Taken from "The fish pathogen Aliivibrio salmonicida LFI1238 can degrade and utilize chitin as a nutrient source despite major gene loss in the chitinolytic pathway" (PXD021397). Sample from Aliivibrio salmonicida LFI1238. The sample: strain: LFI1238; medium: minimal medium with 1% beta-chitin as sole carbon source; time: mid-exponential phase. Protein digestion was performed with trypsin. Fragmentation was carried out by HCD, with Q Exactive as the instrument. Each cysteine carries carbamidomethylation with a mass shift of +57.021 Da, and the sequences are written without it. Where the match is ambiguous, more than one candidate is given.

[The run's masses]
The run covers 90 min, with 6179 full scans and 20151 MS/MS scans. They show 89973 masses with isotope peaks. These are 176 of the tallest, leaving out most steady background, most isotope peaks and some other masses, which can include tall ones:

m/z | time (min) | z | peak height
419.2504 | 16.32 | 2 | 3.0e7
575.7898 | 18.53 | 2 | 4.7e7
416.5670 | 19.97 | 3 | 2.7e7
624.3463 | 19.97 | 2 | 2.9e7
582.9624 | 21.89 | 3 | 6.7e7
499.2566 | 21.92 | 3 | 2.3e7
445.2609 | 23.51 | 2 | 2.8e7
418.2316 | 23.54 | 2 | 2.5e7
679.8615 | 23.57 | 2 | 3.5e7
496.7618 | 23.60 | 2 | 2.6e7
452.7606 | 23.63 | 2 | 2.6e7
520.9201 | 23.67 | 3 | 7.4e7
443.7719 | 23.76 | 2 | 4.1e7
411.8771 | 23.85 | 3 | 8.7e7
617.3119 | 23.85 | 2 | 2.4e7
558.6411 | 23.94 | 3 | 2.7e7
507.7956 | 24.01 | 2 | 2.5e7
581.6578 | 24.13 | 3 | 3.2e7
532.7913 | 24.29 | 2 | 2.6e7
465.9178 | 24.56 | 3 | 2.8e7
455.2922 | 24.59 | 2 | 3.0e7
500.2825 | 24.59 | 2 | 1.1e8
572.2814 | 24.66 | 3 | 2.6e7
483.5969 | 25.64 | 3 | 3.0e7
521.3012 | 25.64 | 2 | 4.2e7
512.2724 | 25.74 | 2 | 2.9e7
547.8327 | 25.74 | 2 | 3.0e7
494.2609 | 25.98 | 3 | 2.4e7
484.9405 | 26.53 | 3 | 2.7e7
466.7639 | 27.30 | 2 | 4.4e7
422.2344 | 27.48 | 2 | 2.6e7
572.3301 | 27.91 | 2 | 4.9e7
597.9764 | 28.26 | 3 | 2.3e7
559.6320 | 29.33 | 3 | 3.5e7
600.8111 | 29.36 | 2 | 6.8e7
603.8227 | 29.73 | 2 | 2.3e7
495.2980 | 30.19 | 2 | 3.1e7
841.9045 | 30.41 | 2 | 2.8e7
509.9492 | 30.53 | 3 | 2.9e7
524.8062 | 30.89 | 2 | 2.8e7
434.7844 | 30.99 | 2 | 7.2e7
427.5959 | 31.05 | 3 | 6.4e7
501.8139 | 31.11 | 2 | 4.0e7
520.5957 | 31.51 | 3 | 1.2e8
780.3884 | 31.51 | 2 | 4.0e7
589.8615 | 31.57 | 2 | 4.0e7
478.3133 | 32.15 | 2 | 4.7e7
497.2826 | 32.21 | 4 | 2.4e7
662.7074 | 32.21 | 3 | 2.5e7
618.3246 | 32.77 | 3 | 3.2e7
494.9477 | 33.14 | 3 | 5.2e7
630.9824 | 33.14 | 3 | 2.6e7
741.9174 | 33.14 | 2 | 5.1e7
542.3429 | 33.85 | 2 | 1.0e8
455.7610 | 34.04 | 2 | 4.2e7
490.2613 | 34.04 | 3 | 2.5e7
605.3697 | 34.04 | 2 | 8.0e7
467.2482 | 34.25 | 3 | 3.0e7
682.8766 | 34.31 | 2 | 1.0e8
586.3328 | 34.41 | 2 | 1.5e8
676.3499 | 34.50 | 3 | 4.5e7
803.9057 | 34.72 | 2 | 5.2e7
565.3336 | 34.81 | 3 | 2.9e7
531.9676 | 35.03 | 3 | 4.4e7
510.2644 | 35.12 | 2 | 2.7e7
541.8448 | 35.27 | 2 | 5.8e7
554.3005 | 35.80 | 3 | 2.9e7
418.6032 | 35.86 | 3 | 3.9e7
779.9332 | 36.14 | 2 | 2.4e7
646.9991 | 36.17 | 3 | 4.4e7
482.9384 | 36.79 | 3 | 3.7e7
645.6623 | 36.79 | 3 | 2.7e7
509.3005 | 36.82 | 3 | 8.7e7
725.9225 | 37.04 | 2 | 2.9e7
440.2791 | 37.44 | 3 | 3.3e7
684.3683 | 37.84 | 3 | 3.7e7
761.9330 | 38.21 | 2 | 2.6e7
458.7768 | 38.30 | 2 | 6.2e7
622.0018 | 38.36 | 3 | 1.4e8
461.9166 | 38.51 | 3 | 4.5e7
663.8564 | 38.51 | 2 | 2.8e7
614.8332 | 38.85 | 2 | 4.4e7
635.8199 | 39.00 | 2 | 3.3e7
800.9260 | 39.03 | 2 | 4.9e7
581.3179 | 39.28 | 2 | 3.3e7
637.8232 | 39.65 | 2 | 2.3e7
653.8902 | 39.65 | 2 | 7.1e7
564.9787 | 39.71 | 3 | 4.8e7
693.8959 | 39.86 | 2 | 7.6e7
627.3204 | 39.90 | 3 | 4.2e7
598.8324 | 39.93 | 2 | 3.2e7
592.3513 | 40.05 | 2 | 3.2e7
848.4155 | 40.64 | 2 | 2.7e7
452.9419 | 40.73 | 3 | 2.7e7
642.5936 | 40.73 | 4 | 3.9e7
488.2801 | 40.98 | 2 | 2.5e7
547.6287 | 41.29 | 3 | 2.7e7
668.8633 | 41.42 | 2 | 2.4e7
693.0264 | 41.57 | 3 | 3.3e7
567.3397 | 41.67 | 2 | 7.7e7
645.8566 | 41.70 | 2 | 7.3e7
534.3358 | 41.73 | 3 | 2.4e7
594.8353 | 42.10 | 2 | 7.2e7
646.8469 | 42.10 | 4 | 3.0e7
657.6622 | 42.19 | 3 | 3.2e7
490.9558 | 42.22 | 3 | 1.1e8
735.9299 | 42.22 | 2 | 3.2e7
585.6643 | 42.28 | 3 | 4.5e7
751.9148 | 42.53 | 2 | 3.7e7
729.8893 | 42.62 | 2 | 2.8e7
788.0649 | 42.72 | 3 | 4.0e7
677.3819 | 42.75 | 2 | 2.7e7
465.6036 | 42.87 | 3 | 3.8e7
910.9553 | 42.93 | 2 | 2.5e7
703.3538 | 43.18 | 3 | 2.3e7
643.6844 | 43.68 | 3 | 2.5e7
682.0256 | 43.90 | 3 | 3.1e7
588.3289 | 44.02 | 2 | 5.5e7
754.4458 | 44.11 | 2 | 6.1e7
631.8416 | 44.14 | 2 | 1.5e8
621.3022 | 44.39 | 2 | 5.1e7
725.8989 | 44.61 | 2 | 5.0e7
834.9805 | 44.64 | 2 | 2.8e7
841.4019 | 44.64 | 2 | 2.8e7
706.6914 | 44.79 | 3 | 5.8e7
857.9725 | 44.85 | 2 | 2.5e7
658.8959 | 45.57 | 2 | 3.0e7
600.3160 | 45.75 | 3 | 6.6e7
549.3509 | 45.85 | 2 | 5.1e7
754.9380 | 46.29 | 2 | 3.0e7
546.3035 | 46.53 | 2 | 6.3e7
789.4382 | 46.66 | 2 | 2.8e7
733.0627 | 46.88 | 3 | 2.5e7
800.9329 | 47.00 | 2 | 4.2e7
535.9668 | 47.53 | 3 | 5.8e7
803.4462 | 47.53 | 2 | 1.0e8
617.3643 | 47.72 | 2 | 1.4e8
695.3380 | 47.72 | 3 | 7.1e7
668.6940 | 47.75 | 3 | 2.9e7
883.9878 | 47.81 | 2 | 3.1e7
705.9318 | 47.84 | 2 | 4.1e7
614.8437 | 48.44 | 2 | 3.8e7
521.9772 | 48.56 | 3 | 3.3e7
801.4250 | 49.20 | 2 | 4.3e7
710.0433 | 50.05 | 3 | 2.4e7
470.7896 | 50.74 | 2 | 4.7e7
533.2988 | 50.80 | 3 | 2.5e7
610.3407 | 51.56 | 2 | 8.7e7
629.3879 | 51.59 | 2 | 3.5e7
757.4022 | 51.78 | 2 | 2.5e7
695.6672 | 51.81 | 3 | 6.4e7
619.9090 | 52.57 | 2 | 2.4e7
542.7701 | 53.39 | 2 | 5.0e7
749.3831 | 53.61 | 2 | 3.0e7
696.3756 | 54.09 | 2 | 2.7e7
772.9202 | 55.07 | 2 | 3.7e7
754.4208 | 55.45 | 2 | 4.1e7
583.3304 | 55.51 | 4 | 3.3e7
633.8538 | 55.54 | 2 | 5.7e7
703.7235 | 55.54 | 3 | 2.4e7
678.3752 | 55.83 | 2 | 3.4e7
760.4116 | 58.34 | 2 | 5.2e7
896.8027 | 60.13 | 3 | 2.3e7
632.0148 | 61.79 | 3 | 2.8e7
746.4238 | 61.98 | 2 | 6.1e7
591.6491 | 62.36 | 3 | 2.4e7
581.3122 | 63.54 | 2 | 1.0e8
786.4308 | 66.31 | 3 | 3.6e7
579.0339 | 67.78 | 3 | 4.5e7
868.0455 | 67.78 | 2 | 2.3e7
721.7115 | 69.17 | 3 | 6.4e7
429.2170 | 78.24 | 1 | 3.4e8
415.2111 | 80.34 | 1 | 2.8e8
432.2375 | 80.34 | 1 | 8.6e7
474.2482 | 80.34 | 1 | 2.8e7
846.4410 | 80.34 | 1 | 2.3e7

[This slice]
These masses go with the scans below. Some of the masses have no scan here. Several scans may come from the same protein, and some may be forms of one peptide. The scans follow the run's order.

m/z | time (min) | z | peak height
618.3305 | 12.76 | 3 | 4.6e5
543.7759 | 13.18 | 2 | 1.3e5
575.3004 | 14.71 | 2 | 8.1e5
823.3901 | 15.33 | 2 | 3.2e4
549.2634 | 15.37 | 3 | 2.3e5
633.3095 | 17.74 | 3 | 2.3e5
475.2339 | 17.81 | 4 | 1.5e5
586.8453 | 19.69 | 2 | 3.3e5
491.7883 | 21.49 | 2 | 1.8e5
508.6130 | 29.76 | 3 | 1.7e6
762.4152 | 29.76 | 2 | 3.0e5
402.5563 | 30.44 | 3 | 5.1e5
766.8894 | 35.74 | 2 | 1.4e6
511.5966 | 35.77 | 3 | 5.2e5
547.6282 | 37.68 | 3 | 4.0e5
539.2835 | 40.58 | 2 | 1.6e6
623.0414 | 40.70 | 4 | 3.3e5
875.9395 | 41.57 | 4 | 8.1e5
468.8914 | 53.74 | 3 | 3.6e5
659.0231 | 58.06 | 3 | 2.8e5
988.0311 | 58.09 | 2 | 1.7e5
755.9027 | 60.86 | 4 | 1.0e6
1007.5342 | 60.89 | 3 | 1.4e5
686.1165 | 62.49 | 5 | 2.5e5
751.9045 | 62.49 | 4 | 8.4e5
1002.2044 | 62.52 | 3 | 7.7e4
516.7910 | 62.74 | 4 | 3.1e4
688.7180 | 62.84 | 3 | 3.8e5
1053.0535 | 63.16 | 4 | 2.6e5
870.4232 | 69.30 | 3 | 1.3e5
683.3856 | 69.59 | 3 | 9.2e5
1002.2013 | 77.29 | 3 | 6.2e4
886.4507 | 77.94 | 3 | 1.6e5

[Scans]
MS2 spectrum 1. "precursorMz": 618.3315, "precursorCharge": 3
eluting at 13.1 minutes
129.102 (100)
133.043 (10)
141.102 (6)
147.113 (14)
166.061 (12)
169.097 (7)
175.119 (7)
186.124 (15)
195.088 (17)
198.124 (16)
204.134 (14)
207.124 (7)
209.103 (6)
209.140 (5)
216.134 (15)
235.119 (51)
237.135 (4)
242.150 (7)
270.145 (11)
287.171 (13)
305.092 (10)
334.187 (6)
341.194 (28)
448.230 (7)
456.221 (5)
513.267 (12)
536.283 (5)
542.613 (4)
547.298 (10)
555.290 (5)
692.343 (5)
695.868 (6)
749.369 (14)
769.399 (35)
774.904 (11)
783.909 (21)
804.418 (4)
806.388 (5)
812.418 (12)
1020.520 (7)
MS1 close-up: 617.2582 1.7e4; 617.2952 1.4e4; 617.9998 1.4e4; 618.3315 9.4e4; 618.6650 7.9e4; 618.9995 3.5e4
Putative IDs: none found

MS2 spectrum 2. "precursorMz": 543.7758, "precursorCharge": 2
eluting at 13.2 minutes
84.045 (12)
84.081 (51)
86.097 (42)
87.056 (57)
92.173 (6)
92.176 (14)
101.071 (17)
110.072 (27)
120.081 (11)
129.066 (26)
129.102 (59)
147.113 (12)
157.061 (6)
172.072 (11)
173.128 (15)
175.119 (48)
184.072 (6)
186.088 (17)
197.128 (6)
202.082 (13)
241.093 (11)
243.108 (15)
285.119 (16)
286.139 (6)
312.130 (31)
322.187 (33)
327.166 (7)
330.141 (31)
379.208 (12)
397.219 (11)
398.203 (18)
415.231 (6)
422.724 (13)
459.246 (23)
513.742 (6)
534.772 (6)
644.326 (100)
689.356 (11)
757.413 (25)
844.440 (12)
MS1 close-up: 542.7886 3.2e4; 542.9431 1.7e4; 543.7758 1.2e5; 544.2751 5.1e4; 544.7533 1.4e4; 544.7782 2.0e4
Putative IDs:
- AGNSIGQHFR [0.99]
Source protein: Chorismate synthase (aroC, B6EII3)
Matched peaks:
84.05,immonium Q-17
86.10,immonium L/I
87.06,immonium N
101.07,a_2
110.07,immonium H
120.08,immonium F
129.07,b_2
172.07,internal GN
175.12,y_1
184.07,internal NS-18
186.09,internal GQ
202.08,internal NS
243.11,b_3
312.13,b_4-18
322.19,y_2
330.14,b_4
379.21,y_6^2+
422.72,y_7^2+
459.25,y_3
534.77,precursor-18^2+
644.33,y_5
757.41,y_6
844.44,y_7

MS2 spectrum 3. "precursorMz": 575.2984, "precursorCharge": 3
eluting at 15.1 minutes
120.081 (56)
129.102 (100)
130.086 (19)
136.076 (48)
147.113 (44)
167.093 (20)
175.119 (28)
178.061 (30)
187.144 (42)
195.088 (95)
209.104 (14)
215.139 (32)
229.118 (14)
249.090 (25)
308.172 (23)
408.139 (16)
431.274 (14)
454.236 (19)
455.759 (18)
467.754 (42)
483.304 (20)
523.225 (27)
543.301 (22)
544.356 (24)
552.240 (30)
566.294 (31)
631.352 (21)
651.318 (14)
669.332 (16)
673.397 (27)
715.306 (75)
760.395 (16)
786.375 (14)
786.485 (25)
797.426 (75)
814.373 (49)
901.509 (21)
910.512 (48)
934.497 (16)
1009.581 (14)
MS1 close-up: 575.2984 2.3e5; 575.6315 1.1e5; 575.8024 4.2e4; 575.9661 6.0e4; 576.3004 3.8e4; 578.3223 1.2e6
Putative IDs: no confident match
Seems to contain ions of: M(ox)TDLELAGKR/2 at m/z 575.30, with y_1 175.12, b_2 249.09, y_4 431.27, y_5 544.36, y_6 673.40, y_7 786.49, y_8 901.51

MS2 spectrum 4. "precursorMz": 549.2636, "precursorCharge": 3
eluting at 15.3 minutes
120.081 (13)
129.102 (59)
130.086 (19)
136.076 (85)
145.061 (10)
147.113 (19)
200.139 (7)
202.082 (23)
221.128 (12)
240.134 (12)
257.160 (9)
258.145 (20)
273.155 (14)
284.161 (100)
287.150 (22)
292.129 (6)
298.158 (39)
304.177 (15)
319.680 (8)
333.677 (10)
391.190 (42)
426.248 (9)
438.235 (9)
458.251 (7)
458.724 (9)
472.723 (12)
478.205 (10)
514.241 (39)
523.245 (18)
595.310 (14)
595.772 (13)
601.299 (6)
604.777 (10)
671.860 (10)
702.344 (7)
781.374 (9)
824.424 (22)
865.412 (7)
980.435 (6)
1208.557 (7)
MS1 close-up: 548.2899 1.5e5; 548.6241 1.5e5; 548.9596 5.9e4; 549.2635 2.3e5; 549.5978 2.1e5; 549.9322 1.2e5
Putative IDs:
- FRPGHADYTYYQK [0.99]
Source protein: Chorismate synthase (aroC, B6EII3)
Matched peaks:
120.08,immonium F
129.10,y_1-18
130.09,y_1-17
136.08,immonium Y
147.11,y_1
257.16,y_2-18
258.15,y_2-17
287.15,b_2-17
292.13,internal YQ
298.16,b_5^2+
304.18,b_2
333.68,b_6^2+
391.19,b_7^2+
438.24,y_3
458.25,b_4
472.72,b_8^2+
478.21,internal PGHAD
514.24,b_9-18^2+
523.25,b_9^2+
595.31,b_5
595.77,b_10-18^2+
601.30,y_4
604.78,b_10^2+
702.34,y_5
781.37,b_7
865.41,y_6
980.44,y_7
1208.56,b_10

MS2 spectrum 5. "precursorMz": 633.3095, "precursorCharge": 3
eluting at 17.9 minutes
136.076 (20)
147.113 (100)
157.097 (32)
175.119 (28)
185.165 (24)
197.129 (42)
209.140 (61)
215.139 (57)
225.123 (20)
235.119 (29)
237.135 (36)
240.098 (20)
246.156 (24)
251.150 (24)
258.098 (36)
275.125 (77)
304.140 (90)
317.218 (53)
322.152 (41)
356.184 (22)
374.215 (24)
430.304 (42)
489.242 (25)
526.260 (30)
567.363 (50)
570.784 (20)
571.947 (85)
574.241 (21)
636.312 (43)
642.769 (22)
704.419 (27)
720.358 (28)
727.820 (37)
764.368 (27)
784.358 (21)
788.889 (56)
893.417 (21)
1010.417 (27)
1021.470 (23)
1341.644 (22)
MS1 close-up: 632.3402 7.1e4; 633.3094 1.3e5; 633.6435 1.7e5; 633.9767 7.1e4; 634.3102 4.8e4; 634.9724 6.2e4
Putative IDs:
- SPHHVAECFEHHIGIK [0.99]
Source protein: Glutathione peroxidase (VSAL_II0564, B6ERI5)
Matched peaks:
147.11,y_1
157.10,a_2
304.14,b_3-18
317.22,y_3
322.15,b_3
430.30,y_4
526.26,y_13^3+
567.36,y_5
570.78,y_9^2+
571.95,y_14^3+
704.42,y_6
720.36,y_12^2+
788.89,y_13^2+

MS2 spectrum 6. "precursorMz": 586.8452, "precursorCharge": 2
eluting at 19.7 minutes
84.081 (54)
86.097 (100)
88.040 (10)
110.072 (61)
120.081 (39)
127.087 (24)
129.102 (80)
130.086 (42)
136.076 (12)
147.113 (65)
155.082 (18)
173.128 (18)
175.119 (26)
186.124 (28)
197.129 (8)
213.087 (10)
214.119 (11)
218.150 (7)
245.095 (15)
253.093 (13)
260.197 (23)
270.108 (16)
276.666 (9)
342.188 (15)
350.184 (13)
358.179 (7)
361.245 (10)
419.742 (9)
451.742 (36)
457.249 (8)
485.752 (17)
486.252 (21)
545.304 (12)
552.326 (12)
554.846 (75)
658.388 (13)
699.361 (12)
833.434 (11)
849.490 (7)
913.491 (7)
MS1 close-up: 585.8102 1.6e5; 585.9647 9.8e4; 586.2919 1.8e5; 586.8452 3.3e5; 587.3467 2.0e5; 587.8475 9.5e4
Putative IDs:
- RGQPLM(ox)ITLK [0.99]
Source protein: Glutathione peroxidase (VSAL_II0564, B6ERI5)
Matched peaks:
84.08,immonium K-17
86.10,immonium L/I
129.10,y_1-18
130.09,y_1-17
147.11,y_1
260.20,y_2
276.67,b_5^2+
342.19,b_3
350.18,b_6^2+
358.18,internal PLM(ox)
361.25,y_3
457.25,b_8^2+
552.33,b_5
554.85,precursor-64^2+
699.36,b_6
849.49,b_8-64
913.49,b_8

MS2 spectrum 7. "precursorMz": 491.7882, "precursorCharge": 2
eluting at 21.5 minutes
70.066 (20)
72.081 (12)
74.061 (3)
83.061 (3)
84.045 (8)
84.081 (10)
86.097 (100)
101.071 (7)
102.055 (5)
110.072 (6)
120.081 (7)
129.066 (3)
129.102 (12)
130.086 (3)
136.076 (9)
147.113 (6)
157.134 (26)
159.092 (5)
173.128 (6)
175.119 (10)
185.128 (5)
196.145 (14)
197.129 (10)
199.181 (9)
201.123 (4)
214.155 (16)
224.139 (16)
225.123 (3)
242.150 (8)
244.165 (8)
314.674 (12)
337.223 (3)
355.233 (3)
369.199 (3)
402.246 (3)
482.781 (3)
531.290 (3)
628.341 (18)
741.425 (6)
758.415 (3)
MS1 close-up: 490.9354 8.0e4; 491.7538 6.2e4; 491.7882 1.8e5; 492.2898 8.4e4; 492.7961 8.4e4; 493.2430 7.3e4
Putative IDs:
- QLLPEQVR [0.99]
Source protein: Heme uptake and utilization protein HuvX (huvX, B6EN23)
Matched peaks:
70.07,immonium P
72.08,immonium V
84.05,immonium E-18
86.10,immonium L/I
101.07,a_1
102.06,immonium E
175.12,y_1
214.16,a_2
224.14,b_2-18
225.12,b_2-17
242.15,b_2
314.67,y_5^2+
337.22,b_3-18
355.23,b_3
402.25,y_3
482.78,precursor-18^2+
531.29,y_4
628.34,y_5
741.43,y_6

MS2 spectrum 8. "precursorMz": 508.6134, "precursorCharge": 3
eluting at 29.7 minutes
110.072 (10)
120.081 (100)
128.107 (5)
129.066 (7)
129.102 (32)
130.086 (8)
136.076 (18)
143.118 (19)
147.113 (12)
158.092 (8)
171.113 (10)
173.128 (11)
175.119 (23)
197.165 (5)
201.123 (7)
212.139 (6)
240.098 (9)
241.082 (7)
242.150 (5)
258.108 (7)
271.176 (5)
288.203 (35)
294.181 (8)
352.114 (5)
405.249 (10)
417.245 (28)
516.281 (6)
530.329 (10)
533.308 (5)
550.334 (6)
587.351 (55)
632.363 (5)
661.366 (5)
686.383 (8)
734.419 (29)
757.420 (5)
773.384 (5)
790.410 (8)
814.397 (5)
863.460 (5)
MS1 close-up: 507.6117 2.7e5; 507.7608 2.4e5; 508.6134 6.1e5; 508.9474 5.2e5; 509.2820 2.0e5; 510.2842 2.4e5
Putative IDs:
- KYLQQEFGIEIR [0.99]
Source protein: Chorismate synthase (aroC, B6EII3)
Matched peaks:
120.08,immonium F
136.08,immonium Y
143.12,internal GI-28
158.09,y_1-17
171.11,internal GI
175.12,y_1
240.10,internal QE-18
242.15,internal LQ
258.11,internal QE
271.18,y_2-17
288.20,y_2
294.18,y_5^2+
405.25,b_3
417.25,y_3
516.28,b_4-17
530.33,y_4
533.31,b_4
587.35,y_5
661.37,b_5
734.42,y_6
773.38,b_6-17
790.41,b_6
863.46,y_7

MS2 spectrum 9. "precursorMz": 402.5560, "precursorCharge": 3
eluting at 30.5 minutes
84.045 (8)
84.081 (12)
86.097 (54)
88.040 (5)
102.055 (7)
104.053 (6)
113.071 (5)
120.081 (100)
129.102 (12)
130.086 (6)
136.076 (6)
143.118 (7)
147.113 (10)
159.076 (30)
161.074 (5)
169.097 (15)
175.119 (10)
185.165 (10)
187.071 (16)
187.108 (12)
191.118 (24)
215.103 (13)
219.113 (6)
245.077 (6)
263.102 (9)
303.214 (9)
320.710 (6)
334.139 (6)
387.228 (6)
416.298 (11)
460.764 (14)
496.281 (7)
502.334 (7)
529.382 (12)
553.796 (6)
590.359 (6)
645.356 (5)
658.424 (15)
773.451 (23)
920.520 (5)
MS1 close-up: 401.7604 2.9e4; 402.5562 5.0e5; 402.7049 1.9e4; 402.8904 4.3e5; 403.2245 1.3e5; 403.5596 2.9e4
Putative IDs:
- VDAFDELIRK [0.99]
Source protein: Chorismate synthase (aroC, B6EII3)
Matched peaks:
84.05,immonium E-18
84.08,immonium K-17
86.10,immonium L/I
88.04,immonium D
102.06,immonium E
120.08,immonium F
129.10,y_1-18
130.09,y_1-17
147.11,y_1
159.08,internal DA-28
187.07,internal DA
187.11,a_2
191.12,internal AF-28
215.10,b_2
219.11,internal AF
245.08,internal DE
263.10,internal FD
303.21,y_2
320.71,y_5-18^2+
334.14,internal DAF
387.23,y_6^2+
416.30,y_3
460.76,y_7^2+
496.28,y_8^2+
529.38,y_4
553.80,y_9^2+
658.42,y_5
773.45,y_6
920.52,y_7

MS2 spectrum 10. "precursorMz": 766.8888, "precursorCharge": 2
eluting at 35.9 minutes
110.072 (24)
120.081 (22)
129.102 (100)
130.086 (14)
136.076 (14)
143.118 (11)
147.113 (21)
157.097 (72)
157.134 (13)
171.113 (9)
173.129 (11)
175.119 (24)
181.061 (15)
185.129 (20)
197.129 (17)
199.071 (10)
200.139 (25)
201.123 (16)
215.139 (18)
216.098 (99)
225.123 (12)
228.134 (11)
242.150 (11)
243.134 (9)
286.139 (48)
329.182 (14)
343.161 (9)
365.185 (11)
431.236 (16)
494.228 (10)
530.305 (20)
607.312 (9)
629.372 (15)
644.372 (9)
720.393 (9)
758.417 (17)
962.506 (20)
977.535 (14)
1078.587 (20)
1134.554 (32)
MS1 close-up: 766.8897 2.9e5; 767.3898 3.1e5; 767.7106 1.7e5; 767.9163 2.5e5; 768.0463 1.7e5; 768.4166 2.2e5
Putative IDs:
- GVEIGDGFEVVQQR [0.99]
Source protein: Chorismate synthase (aroC, B6EII3)
Matched peaks:
120.08,immonium F
129.10,a_2
143.12,internal IG-28
157.10,b_2
171.11,internal IG
175.12,y_1
200.14,internal VQ-28
215.14,internal EI-28
225.12,internal EI-18
228.13,internal VQ
243.13,internal EI
286.14,b_3
343.16,internal IGDG
431.24,y_3
530.31,y_4
629.37,y_5
758.42,y_6
962.51,y_8
1134.55,y_10

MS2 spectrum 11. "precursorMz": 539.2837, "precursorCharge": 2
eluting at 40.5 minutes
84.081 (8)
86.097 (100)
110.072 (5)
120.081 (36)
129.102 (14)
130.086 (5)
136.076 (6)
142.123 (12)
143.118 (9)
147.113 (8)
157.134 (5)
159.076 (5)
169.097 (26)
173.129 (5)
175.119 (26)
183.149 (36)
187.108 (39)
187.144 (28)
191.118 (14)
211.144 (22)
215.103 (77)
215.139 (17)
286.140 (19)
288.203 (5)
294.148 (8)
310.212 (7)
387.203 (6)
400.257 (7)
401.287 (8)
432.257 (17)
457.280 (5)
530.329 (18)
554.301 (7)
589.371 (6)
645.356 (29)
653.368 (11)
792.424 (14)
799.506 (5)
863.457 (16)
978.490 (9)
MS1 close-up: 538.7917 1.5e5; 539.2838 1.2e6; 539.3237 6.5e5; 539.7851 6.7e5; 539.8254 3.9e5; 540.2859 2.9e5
Relative to scan 9, this peptide measures about 128.09 Da lighter. Recurring here: that scan's b_2. Moved by the same mass: scan 9's y_2 to 175.12 (y_1 here), y_3 to 288.20 (y_2 here), y_4 to 401.29 (y_3 here), y_5 to 530.33 (y_4 here), y_6 to 645.36 (y_5 here).
Putative IDs:
- VDAFDELIR [0.99]
Source protein: Chorismate synthase (aroC, B6EII3)
Matched peaks:
86.10,immonium L/I
120.08,immonium F
175.12,y_1
187.11,a_2
215.10,b_2
286.14,b_3
288.20,y_2
401.29,y_3
530.33,y_4
645.36,y_5
792.42,y_6
863.46,y_7
978.49,y_8

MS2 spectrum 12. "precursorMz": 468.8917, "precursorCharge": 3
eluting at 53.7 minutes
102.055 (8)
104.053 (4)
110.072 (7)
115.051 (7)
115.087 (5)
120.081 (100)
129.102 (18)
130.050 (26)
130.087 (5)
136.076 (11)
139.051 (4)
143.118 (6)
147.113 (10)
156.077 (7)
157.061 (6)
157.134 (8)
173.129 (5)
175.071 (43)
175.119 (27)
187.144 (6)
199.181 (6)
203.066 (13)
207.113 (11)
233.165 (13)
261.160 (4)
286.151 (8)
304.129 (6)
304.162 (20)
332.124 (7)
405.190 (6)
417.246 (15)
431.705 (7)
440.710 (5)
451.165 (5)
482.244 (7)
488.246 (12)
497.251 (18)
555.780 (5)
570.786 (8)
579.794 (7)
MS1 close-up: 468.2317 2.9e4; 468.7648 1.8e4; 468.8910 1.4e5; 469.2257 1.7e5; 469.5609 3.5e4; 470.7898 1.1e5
Putative IDs: not identified

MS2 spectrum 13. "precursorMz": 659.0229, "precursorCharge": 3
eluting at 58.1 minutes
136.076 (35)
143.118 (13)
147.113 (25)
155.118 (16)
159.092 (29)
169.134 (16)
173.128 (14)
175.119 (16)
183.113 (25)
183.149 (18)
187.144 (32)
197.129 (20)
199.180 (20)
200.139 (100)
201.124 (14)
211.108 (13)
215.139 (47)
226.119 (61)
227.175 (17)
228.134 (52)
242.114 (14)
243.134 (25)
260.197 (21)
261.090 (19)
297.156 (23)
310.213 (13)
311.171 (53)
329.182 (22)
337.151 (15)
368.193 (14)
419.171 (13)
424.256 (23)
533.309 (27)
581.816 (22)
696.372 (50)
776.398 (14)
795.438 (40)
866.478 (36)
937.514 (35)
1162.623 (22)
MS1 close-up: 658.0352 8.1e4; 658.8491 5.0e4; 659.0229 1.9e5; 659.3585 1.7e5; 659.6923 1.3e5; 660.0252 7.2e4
Putative IDs:
- NLTLLEEPQAAVYSWIK [0.99]
Source protein: Heat-shock chaperone protein (VSAL_I1826, B6ENL8)
Matched peaks:
136.08,immonium Y
147.11,y_1
159.09,immonium W
187.14,internal LT-28
197.13,internal LT-18
199.18,internal LL-28
200.14,a_2
211.11,b_2-17
215.14,internal LT
226.12,internal PQ
227.18,internal LL
228.13,b_2
243.13,internal LE
260.20,y_2
297.16,internal PQA
311.17,b_3-18
329.18,b_3
368.19,internal PQAA
424.26,b_4-18
533.31,y_4
581.82,y_10^2+
696.37,y_5
795.44,y_6
866.48,y_7
937.51,y_8
1162.62,y_10

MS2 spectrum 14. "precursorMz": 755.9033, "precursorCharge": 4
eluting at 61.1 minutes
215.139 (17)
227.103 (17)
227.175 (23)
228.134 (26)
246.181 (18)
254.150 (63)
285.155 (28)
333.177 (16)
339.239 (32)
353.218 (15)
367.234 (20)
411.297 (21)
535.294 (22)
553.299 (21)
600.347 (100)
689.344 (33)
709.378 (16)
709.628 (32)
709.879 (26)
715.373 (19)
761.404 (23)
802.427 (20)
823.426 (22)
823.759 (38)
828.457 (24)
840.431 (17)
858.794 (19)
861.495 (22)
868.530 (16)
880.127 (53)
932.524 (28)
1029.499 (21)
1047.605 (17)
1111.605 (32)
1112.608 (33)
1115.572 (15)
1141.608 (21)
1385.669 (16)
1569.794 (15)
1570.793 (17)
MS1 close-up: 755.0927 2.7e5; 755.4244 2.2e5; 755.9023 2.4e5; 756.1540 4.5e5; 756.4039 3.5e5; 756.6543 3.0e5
Putative IDs:
- SVPVGLGEPVFDRLDADIAHALM(ox)GINAVK [0.90]
Source protein: Chorismate synthase (aroC, B6EII3)
Matched peaks:
228.13,internal GLG
246.18,y_2
254.15,internal PVG
285.16,internal GIN
353.22,internal VPVG
367.23,internal PVGL
535.29,y_10^2+
553.30,internal PVGLGE
709.38,y_27^4+
709.63,y_27^4+ iso1
709.88,y_27^4+ iso2
761.40,y_21^3+
823.43,y_23^3+
823.76,y_23^3+ iso1
868.53,y_9-64
880.13,y_25^3+
932.52,y_9
1141.61,y_21^2+

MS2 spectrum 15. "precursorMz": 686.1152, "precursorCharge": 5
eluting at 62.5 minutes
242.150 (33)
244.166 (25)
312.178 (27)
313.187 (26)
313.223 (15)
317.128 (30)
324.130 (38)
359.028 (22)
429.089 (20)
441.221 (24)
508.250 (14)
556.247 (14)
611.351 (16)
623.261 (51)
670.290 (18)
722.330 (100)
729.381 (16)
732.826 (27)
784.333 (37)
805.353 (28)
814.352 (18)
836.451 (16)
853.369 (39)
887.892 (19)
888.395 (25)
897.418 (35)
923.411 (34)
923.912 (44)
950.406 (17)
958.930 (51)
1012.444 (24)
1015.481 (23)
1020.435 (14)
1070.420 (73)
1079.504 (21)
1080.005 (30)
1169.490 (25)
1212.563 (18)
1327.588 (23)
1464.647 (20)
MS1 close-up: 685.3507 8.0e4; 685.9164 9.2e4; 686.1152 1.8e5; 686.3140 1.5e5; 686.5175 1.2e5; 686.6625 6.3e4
Putative IDs: unidentified

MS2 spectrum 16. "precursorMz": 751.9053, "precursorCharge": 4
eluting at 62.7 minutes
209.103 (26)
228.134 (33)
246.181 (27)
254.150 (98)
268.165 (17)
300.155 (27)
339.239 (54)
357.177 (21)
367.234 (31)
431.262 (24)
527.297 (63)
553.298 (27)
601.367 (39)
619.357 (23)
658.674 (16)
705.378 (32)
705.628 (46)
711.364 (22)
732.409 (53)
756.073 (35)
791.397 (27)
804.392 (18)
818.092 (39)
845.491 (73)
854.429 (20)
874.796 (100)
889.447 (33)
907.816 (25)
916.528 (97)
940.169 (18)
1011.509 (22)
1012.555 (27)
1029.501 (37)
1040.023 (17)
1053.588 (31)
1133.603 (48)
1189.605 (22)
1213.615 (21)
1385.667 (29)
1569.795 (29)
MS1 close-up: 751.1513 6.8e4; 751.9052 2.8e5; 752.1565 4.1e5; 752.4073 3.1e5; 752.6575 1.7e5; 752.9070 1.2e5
Relative to scan 14, the neutral mass is about 15.99 Da lighter. The peaks in common include that scan's y_2. Moved by the same mass, divided by the ion's charge: scan 14's y_9 to 916.53, y_10^2+ to 527.30, y_21^2+ to 1133.60, y_21^3+ to 756.07, y_23^3+ to 818.09.
Putative IDs:
- SVPVGLGEPVFDRLDADIAHALMGINAVK [0.90]
Source protein: Chorismate synthase (aroC, B6EII3)
Matched peaks:
209.10,internal AH
228.13,internal IN
246.18,y_2
254.15,internal PVG
300.16,internal LGE
357.18,internal GLGE
367.23,internal PVGL
431.26,y_4
527.30,y_10^2+
553.30,internal PVGLGE
601.37,y_6
619.36,y_12^2+
705.38,y_27^4+
705.63,y_27^4+ iso1
732.41,y_7
756.07,y_21^3+
818.09,y_23^3+
845.49,y_8
874.80,y_25^3+
907.82,y_26^3+
916.53,y_9
940.17,y_27^3+
1053.59,y_10
1133.60,y_21^2+
1189.61,y_22-17^2+

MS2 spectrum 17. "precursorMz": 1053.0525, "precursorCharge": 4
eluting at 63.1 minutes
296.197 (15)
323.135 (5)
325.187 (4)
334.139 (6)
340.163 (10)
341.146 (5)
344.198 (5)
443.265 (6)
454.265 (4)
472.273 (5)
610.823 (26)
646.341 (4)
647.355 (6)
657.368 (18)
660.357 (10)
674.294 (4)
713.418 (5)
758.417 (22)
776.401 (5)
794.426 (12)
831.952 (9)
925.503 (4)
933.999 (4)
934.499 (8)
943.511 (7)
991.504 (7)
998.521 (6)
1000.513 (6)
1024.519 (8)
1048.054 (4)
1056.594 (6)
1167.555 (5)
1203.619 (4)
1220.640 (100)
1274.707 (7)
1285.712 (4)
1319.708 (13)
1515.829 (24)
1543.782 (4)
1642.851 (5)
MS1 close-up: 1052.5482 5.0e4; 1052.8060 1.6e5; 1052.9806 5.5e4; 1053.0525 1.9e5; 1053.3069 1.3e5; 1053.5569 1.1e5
Putative IDs:
- LLGSTLQTELTQEEVQQTLVEGFFPVVPVTEHPVQSAR picked at isotope +2 [0.70]
- LLGSTLQTELTQEEVQQ(deam)TLVEGFFPVVPVTEHPVQSAR picked at isotope +1 [0.10]
- LLGSTLQTELTQEEVQ(deam)QTLVEGFFPVVPVTEHPVQSAR picked at isotope +1 [0.05]
Source protein: Heat-shock chaperone protein (VSAL_I1826, B6ENL8)
Matched peaks for the leading candidate:
296.20,internal PVV
325.19,internal PVQ
334.14,internal EGF
344.20,internal FPV
443.27,internal FPVV
454.27,b_5-18
472.27,b_5
610.82,y_11^2+
657.37,y_6
660.36,y_12^2+
713.42,b_7
758.42,y_14^2+
794.43,y_7
831.95,y_15^2+
925.50,b_9-18
934.00,y_17^2+
934.50,y_17^2+ iso1
943.51,b_9
998.52,y_18^2+
1024.52,y_9
1048.05,y_19^2+
1056.59,b_10
1203.62,y_11-17
1220.64,y_11
1285.71,b_12
1319.71,y_12
1515.83,y_14
1543.78,b_14
1642.85,b_15

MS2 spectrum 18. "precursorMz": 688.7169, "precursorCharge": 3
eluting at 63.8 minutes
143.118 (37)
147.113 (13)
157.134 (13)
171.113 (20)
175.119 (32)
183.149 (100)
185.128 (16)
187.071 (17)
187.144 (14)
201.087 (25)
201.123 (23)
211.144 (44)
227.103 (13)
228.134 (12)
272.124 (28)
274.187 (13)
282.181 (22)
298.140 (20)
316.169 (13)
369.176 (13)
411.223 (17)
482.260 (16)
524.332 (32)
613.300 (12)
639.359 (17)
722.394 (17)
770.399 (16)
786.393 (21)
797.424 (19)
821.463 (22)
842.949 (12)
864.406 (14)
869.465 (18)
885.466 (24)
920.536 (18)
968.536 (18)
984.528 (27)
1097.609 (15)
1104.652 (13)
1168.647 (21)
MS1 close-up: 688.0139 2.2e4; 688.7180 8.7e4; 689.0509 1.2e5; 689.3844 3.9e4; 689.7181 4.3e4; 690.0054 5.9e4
Putative IDs:
- AVPIAEAMLAIVVM(ox)DHLVR [0.95]
Source protein: Chorismate synthase (aroC, B6EII3)
Matched peaks:
143.12,a_2
171.11,b_2
175.12,y_1
272.12,internal AEA
274.19,y_2
282.18,internal PIA
316.17,internal AML
411.22,internal PIAE
482.26,internal PIAEA
524.33,y_4
613.30,internal PIAEAM
639.36,y_5
722.39,y_6-64
786.39,y_6
821.46,y_7-64
885.47,y_7
920.54,y_8-64
984.53,y_8
1097.61,y_9
1104.65,y_10-64
1168.65,y_10

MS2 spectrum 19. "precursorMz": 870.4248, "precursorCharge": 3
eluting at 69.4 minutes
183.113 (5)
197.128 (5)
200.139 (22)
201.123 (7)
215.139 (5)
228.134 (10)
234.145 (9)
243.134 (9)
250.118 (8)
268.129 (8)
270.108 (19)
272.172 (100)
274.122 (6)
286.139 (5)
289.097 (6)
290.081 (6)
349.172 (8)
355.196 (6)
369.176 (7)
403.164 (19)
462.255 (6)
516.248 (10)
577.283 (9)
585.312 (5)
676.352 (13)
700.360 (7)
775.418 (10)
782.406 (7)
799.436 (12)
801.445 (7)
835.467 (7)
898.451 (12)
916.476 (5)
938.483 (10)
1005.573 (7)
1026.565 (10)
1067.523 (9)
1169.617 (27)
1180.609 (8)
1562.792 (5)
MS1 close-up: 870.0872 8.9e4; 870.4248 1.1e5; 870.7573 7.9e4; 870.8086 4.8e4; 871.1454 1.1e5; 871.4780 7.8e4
Putative IDs: unassigned

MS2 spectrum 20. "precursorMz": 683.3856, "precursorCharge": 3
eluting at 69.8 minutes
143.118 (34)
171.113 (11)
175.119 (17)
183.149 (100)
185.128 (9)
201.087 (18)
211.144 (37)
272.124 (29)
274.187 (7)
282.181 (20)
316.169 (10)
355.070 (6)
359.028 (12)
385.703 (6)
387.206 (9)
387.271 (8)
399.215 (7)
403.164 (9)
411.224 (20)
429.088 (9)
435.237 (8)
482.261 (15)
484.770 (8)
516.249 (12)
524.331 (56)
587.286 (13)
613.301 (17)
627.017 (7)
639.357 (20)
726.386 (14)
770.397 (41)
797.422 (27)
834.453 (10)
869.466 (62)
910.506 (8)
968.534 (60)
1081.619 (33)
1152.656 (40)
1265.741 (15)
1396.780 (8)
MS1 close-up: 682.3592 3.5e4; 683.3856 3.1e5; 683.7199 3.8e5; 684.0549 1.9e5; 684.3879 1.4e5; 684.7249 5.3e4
Relative to scan 18, the neutral mass is about 15.99 Da lighter. The peaks in common include that scan's b_2, y_1, y_2, y_4 and y_5. Shifted by that mass: that scan's y_6 to 770.40, y_7 to 869.47, y_8 to 968.53, y_9 to 1081.62, y_10 to 1152.66.
Putative IDs:
- AVPIAEAMLAIVVMDHLVR [0.99]
Source protein: Chorismate synthase (aroC, B6EII3)
Matched peaks:
143.12,a_2
171.11,b_2
175.12,y_1
183.15,internal PI-28
185.13,internal IA
201.09,internal AE
211.14,internal PI
272.12,internal AEA
274.19,y_2
282.18,internal PIA
316.17,internal AML
385.70,y_6^2+
387.21,internal AMLA
387.27,y_3
403.16,internal AEAM
411.22,internal PIAE
435.24,y_7^2+
482.26,internal PIAEA
484.77,y_8^2+
524.33,y_4
613.30,internal PIAEAM
639.36,y_5
770.40,y_6
834.45,y_15^2+
869.47,y_7
968.53,y_8
1081.62,y_9
1152.66,y_10
1265.74,y_11
1396.78,y_12

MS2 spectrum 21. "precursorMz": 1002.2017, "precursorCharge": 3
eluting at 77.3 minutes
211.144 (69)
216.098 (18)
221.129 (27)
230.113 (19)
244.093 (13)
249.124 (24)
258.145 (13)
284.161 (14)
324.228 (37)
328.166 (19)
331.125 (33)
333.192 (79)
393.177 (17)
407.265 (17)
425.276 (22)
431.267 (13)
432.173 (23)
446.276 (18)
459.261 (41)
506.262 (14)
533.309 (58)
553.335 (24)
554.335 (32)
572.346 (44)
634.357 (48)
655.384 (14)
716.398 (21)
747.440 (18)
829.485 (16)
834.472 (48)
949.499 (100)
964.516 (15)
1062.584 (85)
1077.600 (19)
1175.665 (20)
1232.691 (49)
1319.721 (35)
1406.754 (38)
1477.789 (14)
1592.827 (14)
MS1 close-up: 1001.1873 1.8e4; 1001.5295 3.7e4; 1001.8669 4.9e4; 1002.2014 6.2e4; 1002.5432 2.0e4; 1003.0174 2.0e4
Putative IDs:
- SVPVGLGEPVFDRLDADIAHALMGINAVK [0.60]
Source protein: Chorismate synthase (aroC, B6EII3), if the peptide is right
Matched peaks:
284.16,b_3
431.27,y_4
553.34,b_6
1406.75,y_14-17

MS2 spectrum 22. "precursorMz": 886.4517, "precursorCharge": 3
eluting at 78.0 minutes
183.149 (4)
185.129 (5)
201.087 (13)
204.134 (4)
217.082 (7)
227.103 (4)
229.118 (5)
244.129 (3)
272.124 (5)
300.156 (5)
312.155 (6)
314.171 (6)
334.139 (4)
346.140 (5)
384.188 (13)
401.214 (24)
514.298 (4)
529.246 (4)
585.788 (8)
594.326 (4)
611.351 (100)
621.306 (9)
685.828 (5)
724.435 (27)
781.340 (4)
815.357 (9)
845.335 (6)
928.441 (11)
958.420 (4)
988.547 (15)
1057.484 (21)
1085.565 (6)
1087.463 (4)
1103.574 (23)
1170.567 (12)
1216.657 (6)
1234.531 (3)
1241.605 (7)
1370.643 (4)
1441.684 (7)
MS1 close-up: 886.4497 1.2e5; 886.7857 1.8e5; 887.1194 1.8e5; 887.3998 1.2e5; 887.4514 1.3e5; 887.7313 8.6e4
Putative IDs: unidentified

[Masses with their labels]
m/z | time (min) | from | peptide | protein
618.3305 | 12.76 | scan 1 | not assigned | -
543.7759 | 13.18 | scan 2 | AGNSIGQHFR | aroC
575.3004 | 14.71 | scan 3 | not assigned | -
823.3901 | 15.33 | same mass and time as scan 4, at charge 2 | FRPGHADYTYYQK | aroC
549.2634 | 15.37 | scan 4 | FRPGHADYTYYQK | aroC
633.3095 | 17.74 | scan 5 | SPHHVAECFEHHIGIK | Glutathione peroxidase (B6ERI5)
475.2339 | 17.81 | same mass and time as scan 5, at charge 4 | SPHHVAECFEHHIGIK | Glutathione peroxidase (B6ERI5)
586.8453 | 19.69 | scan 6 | RGQPLM(ox)ITLK | Glutathione peroxidase (B6ERI5)
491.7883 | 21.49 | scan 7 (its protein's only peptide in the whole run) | QLLPEQVR | huvX (rests on one peptide)
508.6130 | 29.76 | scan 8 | KYLQQEFGIEIR | aroC
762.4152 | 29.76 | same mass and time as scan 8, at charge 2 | KYLQQEFGIEIR | aroC
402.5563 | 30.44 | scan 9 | VDAFDELIRK | aroC
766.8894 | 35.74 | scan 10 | GVEIGDGFEVVQQR | aroC
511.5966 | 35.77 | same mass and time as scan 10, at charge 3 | GVEIGDGFEVVQQR | aroC
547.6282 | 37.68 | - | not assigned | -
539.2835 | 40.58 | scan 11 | VDAFDELIR | aroC
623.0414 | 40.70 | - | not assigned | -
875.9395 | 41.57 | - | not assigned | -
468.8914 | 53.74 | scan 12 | not assigned | -
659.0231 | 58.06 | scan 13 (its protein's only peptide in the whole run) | NLTLLEEPQAAVYSWIK | Heat-shock chaperone protein (B6ENL8) (rests on one peptide)
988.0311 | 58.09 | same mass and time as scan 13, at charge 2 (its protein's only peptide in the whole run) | NLTLLEEPQAAVYSWIK | Heat-shock chaperone protein (B6ENL8) (rests on one peptide)
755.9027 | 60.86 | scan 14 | SVPVGLGEPVFDRLDADIAHALM(ox)GINAVK | aroC
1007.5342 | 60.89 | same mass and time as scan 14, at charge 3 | SVPVGLGEPVFDRLDADIAHALM(ox)GINAVK | aroC
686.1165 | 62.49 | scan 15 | not assigned | -
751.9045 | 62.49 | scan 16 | SVPVGLGEPVFDRLDADIAHALMGINAVK | aroC
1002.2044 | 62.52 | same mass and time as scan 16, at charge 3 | SVPVGLGEPVFDRLDADIAHALMGINAVK | aroC
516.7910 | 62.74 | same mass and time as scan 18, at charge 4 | AVPIAEAMLAIVVM(ox)DHLVR | aroC
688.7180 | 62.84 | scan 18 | AVPIAEAMLAIVVM(ox)DHLVR | aroC
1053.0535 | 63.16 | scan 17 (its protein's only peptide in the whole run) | LLGSTLQTELTQEEVQQTLVEGFFPVVPVTEHPVQSAR picked at isotope +2 (uncertain) | Heat-shock chaperone protein (B6ENL8) (rests on one peptide)
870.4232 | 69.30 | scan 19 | not assigned | -
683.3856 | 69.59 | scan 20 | AVPIAEAMLAIVVMDHLVR | aroC
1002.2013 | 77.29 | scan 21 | SVPVGLGEPVFDRLDADIAHALMGINAVK (uncertain) | aroC, if the peptide is right
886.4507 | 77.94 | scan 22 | not assigned | -

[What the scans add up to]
- Scans 2, 4, 8, 9, 10, 11, 14, 16, 18 and 20: 8 peptides of Chorismate synthase (aroC, B6EII3). These scans cover residues 2-11, 102-114, 143-154, 186-195, 213-255 and 328-346 of its 361 residues. Scan 21 may belong here too.
- Scans 5 and 6: 2 peptides of Glutathione peroxidase (VSAL_II0564, B6ERI5). These scans cover residues 20-35 and 65-74 of its 82 residues.
- Scans 13 and 17: 2 peptides of Heat-shock chaperone protein (VSAL_I1826, B6ENL8). These scans cover residues 184-200 and 316-353 of its 606 residues.